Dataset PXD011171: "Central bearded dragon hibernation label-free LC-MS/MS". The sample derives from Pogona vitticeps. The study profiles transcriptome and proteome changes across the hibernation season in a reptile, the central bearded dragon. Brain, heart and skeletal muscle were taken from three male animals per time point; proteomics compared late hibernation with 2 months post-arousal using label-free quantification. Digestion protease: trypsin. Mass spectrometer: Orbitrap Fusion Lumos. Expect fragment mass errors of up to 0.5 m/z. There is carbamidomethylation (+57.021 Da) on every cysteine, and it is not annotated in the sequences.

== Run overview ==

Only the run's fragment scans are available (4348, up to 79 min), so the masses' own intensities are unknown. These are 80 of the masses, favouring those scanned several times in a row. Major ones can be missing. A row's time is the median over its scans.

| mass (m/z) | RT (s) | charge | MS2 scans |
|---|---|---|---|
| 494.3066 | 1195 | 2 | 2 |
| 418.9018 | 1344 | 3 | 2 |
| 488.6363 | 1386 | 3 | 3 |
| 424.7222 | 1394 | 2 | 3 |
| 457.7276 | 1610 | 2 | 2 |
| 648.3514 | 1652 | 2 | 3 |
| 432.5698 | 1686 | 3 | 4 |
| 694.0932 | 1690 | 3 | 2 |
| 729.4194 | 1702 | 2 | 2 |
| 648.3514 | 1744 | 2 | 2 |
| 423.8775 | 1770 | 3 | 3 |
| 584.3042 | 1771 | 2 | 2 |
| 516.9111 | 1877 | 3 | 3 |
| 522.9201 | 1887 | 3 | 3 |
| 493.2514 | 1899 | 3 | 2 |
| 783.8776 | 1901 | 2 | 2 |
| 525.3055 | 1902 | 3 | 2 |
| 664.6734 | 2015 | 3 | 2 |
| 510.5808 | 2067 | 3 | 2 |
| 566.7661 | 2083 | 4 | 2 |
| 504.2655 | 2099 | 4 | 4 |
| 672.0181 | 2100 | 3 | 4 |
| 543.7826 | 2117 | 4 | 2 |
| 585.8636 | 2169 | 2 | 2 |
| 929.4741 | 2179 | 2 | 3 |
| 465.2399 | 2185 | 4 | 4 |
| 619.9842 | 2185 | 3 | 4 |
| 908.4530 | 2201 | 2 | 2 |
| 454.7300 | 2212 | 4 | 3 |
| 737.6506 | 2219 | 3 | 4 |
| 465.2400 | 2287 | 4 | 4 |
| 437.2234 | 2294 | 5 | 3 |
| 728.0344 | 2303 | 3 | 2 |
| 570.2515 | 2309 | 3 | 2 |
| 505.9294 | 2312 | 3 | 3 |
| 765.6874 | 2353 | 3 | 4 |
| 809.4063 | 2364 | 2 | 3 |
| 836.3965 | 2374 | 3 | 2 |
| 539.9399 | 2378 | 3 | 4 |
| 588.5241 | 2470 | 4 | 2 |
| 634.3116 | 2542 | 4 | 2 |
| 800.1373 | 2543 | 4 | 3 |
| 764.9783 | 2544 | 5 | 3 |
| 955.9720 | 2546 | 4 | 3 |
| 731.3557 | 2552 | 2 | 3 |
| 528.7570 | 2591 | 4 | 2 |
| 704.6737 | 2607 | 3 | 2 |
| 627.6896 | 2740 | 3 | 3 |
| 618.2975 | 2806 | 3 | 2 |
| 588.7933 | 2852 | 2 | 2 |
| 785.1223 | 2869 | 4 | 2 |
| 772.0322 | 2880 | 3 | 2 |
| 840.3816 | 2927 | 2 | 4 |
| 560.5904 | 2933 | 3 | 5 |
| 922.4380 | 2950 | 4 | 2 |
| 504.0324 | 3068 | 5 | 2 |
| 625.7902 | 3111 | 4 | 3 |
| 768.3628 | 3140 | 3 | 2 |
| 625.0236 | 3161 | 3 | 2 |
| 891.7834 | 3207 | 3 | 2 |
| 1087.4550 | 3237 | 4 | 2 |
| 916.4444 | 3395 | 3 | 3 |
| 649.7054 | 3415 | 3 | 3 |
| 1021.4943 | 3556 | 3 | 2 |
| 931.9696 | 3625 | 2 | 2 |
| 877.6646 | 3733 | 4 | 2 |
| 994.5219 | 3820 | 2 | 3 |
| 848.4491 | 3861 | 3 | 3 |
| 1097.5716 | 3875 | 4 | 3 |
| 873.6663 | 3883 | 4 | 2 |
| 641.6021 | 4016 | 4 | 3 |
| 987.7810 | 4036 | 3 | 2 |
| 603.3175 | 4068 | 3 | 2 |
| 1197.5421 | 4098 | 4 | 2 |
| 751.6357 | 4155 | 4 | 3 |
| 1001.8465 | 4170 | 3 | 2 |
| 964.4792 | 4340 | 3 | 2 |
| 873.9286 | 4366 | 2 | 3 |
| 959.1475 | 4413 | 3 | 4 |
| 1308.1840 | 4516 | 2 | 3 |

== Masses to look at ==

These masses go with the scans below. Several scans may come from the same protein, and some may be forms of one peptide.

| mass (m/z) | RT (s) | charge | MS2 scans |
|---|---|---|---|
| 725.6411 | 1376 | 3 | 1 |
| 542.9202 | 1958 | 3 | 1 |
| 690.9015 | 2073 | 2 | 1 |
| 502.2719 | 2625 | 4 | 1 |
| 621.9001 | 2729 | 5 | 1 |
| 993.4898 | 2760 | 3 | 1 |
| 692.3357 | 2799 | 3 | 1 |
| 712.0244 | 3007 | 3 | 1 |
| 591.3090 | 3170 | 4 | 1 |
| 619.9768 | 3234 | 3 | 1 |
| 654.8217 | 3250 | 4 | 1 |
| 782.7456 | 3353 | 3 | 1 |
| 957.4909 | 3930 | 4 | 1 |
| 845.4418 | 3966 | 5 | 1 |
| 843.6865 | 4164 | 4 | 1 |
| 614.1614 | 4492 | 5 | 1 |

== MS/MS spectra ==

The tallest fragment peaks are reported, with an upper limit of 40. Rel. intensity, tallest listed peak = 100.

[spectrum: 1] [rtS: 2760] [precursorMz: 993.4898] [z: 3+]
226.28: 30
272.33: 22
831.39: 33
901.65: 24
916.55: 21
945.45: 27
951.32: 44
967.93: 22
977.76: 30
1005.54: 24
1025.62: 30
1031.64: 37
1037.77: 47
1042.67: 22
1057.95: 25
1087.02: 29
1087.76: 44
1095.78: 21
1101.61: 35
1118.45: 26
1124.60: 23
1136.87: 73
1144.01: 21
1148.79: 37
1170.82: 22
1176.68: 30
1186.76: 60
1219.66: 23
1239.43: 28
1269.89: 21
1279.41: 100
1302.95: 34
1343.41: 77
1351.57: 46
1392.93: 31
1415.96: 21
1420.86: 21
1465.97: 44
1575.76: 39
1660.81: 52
Peak assignments: 272.33 y2+; 945.45 b9-NH3+; 951.32 y17++ or b18++; 1037.77 y19++; 1087.02 y20++; 1136.87 y21++; 1279.41 y23++; 1343.41 y24++; 1392.93 y25++
Proposed peptides:
#1 HGVKWVVVGDENYGEGSSREHAALEPR, 90%

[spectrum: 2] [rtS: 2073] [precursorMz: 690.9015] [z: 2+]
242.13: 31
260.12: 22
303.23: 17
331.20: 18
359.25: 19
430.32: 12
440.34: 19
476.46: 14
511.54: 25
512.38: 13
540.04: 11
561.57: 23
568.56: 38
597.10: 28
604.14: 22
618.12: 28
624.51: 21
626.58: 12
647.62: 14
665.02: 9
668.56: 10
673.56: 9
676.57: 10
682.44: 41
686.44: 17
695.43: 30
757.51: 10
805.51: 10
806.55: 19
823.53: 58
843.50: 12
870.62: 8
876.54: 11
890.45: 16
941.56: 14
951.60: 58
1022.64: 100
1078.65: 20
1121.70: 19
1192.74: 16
Peak assignments: 242.13 b3-H2O+; 260.12 b3+; 303.23 y3+; 331.20 a4+; 359.25 b4+; 430.32 b5+; 440.34 y4+; 476.46 y9++; 540.04 b11++; 561.57 y11++; 568.56 b12++; 597.10 y12++; 618.12 b13++; 624.51 y6+; 647.62 y13++; 686.44 b7+; 695.43 y7+; 757.51 b8+; 805.51 y8-H2O+; 806.55 y8-NH3+; 823.53 y8+; 870.62 b9+; 941.56 b10+; 951.60 y9+; 1022.64 y10+; 1078.65 b11+; 1121.70 y11+; 1192.74 y12+
Proposed peptides:
#1 STAVAKQALAHGVK, 99%

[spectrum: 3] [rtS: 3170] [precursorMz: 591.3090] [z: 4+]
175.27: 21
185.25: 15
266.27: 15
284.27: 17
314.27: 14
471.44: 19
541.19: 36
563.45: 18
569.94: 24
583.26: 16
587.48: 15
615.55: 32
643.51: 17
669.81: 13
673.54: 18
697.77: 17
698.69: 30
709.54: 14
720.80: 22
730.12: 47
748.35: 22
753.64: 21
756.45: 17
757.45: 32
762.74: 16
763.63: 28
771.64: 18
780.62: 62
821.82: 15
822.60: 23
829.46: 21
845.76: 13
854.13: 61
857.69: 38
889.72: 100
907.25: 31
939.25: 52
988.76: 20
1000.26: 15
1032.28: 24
Peak assignments: 175.27 y1+ or a2+; 471.44 y4+; 569.94 y15+++; 615.55 y11++; 720.80 y20+++ or y13-H2O++; 730.12 y13++; 756.45 y7-H2O+; 757.45 y7-NH3+; 771.64 y14-H2O++; 780.62 y14++; 854.13 y15++; 889.72 y16++; 939.25 y17++; 988.76 y18++; 1032.28 y19++
Proposed peptides:
#1 TTPSVVAFTNDGERLVGM(ox)PAKR, 99%

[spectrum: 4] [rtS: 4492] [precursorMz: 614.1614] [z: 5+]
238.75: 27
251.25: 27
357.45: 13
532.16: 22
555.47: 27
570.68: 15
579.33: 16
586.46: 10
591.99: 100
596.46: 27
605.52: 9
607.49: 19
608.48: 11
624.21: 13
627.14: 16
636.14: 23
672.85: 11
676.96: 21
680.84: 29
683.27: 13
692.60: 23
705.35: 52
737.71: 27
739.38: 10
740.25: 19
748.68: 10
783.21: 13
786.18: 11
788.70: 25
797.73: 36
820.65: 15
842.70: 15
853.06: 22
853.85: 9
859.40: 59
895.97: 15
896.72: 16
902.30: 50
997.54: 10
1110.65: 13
Peak assignments: none
Proposed peptides: none found

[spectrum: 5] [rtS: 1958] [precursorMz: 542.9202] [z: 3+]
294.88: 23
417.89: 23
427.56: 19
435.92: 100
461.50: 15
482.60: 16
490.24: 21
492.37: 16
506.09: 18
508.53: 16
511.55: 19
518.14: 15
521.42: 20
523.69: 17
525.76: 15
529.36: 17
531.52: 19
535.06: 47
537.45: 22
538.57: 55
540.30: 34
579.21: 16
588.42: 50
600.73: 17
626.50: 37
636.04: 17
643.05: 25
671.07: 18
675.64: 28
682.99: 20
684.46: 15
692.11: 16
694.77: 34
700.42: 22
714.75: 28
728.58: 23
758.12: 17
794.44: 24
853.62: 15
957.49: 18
Peak assignments: 294.88 y5++; 427.56 b8++; 588.42 y5+; 684.46 y12++
Proposed peptides:
#1 DGSNQHVDVSPTSQR, 90%

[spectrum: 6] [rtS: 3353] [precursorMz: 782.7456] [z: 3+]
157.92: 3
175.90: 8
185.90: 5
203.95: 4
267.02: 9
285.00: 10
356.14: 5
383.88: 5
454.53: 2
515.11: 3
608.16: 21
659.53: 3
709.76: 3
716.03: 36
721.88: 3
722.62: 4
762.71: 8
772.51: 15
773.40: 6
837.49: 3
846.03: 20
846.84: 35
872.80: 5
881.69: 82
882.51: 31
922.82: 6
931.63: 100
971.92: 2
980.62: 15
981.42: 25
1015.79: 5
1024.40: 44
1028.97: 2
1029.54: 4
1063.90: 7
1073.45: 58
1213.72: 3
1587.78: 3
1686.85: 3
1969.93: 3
Relative to scan 3, the neutral mass is about 15.99 Da lighter. Moved by the same mass, divided by the ion's charge: scan 3's y13++ to 721.88, y14++ to 772.51, y15++ to 846.03, y16++ to 881.69, y18++ to 980.62.
Peak assignments: 285.00 y2-H2O+; 356.14 y3-H2O+; 659.53 y6+; 721.88 y13++; 772.51 y14++; 846.03 y15++; 881.69 y16++; 980.62 y18++; 1024.40 y19++; 1213.72 y11+
Proposed peptides:
#1 TTPSVVAFTNDGERLVGMPAKR, 90%

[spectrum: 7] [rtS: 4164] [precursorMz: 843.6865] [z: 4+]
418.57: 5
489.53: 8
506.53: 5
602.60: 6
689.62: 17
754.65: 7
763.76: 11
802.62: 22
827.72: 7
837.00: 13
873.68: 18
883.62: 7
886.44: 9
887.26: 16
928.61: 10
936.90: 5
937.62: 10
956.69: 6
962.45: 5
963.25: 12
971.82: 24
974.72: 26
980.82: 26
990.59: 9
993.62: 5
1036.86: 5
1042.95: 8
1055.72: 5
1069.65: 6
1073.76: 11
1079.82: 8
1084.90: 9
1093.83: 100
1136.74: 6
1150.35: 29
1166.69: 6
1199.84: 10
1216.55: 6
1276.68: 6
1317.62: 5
Peak assignments: 418.57 y4+; 489.53 y5+; 602.60 y6+; 689.62 y7+; 763.76 b14++; 802.62 y8+; 837.00 b15++; 873.68 y9+; 886.44 b16++; 956.69 y10-H2O+; 971.82 b18-H2O++; 974.72 y10+; 980.82 b18++; 990.59 b9+; 1055.72 y11-H2O+; 1073.76 y11+; 1084.90 b20-H2O++; 1093.83 b20++; 1150.35 b21++; 1199.84 b22++; 1216.55 b11+; 1317.62 b12+
Proposed peptides:
#1 NFTGRNDANPETHAFVTSPEIVTALSLAGTLK, 99%

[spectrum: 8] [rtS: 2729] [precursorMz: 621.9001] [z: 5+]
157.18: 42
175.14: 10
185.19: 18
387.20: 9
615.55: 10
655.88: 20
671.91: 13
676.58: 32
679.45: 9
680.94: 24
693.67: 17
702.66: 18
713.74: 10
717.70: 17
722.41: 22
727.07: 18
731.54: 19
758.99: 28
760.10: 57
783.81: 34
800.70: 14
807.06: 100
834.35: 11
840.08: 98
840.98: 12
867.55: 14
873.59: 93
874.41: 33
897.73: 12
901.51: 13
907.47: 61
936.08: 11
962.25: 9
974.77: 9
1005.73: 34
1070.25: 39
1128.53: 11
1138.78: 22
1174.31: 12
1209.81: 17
Peak assignments: none
Proposed peptides: not identified

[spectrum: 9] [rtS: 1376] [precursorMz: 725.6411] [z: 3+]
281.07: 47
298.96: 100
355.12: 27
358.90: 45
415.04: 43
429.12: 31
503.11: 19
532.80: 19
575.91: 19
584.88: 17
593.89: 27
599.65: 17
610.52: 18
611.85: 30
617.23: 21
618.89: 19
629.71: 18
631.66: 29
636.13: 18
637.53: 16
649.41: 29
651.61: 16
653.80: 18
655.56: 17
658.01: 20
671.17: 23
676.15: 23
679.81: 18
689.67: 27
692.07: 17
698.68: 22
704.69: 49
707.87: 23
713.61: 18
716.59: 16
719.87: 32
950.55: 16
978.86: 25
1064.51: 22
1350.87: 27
Peak assignments: 532.80 y10++; 575.91 b12-H2O++; 584.88 b12++; 692.07 y14++; 719.87 parent-H2O+++; 950.55 b19++; 978.86 y19++; 1064.51 y10+
Proposed peptides:
#1 M(ox)ASERDSSGSSGSSGDQKEEK, 90%

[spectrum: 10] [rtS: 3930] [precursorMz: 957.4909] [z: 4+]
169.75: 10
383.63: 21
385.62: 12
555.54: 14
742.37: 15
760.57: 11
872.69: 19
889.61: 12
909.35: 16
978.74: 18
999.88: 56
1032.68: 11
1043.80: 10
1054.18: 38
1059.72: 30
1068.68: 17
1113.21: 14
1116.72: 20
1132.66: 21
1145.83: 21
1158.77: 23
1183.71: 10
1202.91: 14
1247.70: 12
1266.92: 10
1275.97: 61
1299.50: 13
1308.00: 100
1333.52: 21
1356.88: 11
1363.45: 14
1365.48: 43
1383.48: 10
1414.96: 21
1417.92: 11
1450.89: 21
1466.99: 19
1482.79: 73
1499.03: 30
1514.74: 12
Peak assignments: 385.62 b4+; 555.54 b6+; 742.37 y13++ or y6-H2O+; 760.57 y6+; 889.61 y7+; 999.88 y27+++ or b10+; 1054.18 y28+++; 1059.72 y9+; 1158.77 y10+; 1202.91 y21++; 1308.00 y23++; 1365.48 y24++; 1414.96 y25++; 1482.79 y13+; 1499.03 y27++
Proposed peptides:
#1 AIAELGIYPAVDPLDSTSRIM(ox)DPNIVGLEHYDVAR, 90%

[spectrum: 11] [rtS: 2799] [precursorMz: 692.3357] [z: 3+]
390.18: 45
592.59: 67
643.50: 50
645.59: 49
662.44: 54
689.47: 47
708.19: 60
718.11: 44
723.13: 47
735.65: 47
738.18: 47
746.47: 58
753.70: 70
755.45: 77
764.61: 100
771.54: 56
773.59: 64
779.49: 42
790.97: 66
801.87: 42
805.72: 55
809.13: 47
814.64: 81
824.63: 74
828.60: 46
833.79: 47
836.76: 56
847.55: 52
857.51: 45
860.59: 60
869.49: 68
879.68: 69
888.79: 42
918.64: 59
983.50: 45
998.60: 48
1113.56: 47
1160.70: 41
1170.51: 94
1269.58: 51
Peak assignments: 592.59 y6+; 755.45 y7+; 869.49 y8+; 998.60 y9+; 1113.56 y10+; 1170.51 y11+; 1269.58 y12+
Proposed peptides:
#1 HGVKWVVVGDENYGEGSSR, 90%

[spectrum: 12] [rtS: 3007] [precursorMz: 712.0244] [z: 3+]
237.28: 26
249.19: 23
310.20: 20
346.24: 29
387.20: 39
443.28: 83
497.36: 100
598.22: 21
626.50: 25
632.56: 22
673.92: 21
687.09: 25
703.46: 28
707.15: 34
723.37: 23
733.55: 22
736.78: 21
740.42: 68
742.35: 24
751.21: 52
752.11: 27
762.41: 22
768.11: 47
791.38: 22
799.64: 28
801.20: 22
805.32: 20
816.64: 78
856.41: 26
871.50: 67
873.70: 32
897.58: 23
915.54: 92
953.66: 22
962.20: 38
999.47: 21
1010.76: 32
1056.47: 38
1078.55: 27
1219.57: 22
Peak assignments: 249.19 y5++; 387.20 b4-H2O+; 497.36 y5+; 626.50 y6+; 632.56 b12++; 673.92 y19+++; 703.46 b7+; 723.37 y7-NH3+; 740.42 y7+; 816.64 b8+; 871.50 y8+; 897.58 b9-H2O+; 915.54 b9+; 999.47 y9+; 1056.47 y10+; 1078.55 b10+; 1219.57 y11+
Proposed peptides:
#1 DTTSKVALVYGQMNEPPGAR, 99%

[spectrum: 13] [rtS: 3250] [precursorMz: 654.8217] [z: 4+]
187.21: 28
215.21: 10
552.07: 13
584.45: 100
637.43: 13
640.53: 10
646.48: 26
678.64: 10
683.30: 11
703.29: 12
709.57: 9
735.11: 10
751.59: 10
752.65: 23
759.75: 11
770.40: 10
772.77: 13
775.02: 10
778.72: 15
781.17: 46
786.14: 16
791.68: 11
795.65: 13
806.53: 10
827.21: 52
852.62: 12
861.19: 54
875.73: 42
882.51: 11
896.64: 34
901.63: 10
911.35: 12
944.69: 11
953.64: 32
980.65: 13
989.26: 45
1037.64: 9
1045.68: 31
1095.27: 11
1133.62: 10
Peak assignments: 187.21 a2+; 215.21 b2+; 640.53 b7+; 752.65 y12++; 781.17 y13++; 861.19 y14++; 896.64 y15++; 953.64 y16++; 989.26 y17++; 1045.68 y18++; 1095.27 y19++; 1133.62 y9+
Proposed peptides:
#1 DVGGVVLANACGPCIGQWDRKDTK, 90%

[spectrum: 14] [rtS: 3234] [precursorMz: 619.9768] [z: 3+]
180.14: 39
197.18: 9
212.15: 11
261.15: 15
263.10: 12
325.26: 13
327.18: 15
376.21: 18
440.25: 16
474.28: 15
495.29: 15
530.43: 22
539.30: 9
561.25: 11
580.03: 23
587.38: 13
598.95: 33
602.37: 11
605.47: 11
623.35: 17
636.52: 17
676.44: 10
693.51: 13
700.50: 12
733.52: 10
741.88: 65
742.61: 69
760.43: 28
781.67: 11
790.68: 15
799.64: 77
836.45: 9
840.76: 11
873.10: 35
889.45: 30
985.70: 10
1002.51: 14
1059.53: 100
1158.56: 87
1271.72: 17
Against scan 10, this peptide measures about 1969.03 Da lighter. Shared peaks include scan 10's y6+, y7+, y9+ and y10+.
Peak assignments: 261.15 b2+; 327.18 y3-H2O+; 376.21 b3+; 495.29 y13+++; 530.43 y9++; 580.03 y10++; 587.38 b5+; 623.35 y5+; 636.52 y11++; 693.51 y12++; 741.88 y13++; 760.43 y6+; 790.68 y14-H2O++; 799.64 y14++; 873.10 y15++; 889.45 y7+; 1002.51 y8+; 1059.53 y9+; 1158.56 y10+; 1271.72 y11+
Proposed peptides:
#1 IM(ox)DPNIVGLEHYDVAR, 99%

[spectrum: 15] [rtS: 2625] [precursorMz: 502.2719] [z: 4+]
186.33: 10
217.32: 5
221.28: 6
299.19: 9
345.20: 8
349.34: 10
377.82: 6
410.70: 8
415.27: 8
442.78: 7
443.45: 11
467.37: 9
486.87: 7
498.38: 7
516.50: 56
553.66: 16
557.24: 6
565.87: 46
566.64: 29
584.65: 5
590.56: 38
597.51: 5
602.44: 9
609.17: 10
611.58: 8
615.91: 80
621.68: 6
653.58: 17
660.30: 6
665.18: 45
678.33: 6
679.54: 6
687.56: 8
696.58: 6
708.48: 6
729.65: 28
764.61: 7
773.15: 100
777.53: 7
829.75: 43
Peak assignments: none
Proposed peptides: not identified

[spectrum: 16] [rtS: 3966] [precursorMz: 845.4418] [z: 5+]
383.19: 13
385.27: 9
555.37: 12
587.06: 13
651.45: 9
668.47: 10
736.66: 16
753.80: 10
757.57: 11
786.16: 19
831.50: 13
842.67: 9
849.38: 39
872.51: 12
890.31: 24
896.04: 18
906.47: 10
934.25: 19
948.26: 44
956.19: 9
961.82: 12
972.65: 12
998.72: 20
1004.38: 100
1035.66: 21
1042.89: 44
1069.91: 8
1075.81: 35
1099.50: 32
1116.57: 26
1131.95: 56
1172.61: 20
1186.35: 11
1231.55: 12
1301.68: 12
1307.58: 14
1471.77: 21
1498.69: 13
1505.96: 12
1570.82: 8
Against scan 10, this peptide measures about 396.24 Da heavier. Recurring here: scan 10's b4+ and b6+. Moved by the same mass, divided by the ion's charge: that scan's y23++ to 1505.96 (y27++ here).
Peak assignments: 385.27 b4+; 555.37 b6+; 587.06 y10++; 651.45 y11++; 668.47 b7+; 736.66 y13++; 757.57 y7+; 786.16 y14++; 831.50 b8+; 842.67 y15++; 872.51 y8+; 896.04 y24+++; 934.25 y25+++; 948.26 y17++; 1004.38 y27+++; 1035.66 y9+; 1042.89 y28+++; 1075.81 y29+++; 1099.50 y30+++; 1131.95 y31+++; 1172.61 y10+; 1301.68 y11+; 1471.77 y13+; 1505.96 y27++; 1570.82 y14+
Proposed peptides:
#1 AIAELGIYPAVDPLDSTSRIMDPNIVGLEHYDVARGVQK, 99%

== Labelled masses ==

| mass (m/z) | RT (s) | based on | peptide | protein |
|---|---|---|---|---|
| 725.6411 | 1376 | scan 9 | M(ox)ASERDSSGSSGSSGDQKEEK | HSPA9 |
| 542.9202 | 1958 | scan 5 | DGSNQHVDVSPTSQR | ACO2 |
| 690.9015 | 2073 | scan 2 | STAVAKQALAHGVK | ACO2 |
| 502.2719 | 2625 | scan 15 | unknown | - |
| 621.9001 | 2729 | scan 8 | unknown | - |
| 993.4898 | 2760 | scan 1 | HGVKWVVVGDENYGEGSSREHAALEPR | ACO2 |
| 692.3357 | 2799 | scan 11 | HGVKWVVVGDENYGEGSSR | ACO2 |
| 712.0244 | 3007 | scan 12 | DTTSKVALVYGQMNEPPGAR | ATP5F1B |
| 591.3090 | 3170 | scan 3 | TTPSVVAFTNDGERLVGM(ox)PAKR | HSPA9 |
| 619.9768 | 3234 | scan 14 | IM(ox)DPNIVGLEHYDVAR | ATP5F1B |
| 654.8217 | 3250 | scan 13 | DVGGVVLANACGPCIGQWDRKDTK | ACO2 |
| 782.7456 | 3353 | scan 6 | TTPSVVAFTNDGERLVGMPAKR | HSPA9 |
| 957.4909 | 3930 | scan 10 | AIAELGIYPAVDPLDSTSRIM(ox)DPNIVGLEHYDVAR | ATP5F1B |
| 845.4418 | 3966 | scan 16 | AIAELGIYPAVDPLDSTSRIMDPNIVGLEHYDVARGVQK | ATP5F1B |
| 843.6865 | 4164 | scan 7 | NFTGRNDANPETHAFVTSPEIVTALSLAGTLK | ACO2 |
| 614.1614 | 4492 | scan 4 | unknown | - |

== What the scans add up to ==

- Scans 1, 2, 5, 7, 11 and 13: 6 peptides of Aconitate hydratase, mitochondrial (ACO2, A0A6J0T4R1). These scans cover residues 398-411, 440-463, 477-508, 552-566 and 655-681 of its 783 residues.
- Scans 3, 6 and 9: 2 peptides of Stress-70 protein, mitochondrial (HSPA9, A0A6J0TP95). These scans cover residues 80-101 and 649-669 of its 670 residues.
- Scans 10, 12, 14 and 16: 4 peptides of ATP synthase subunit beta (ATP5F1B, A0A6J0SV67). These scans cover residues 263-282 and 391-429 of its 531 residues.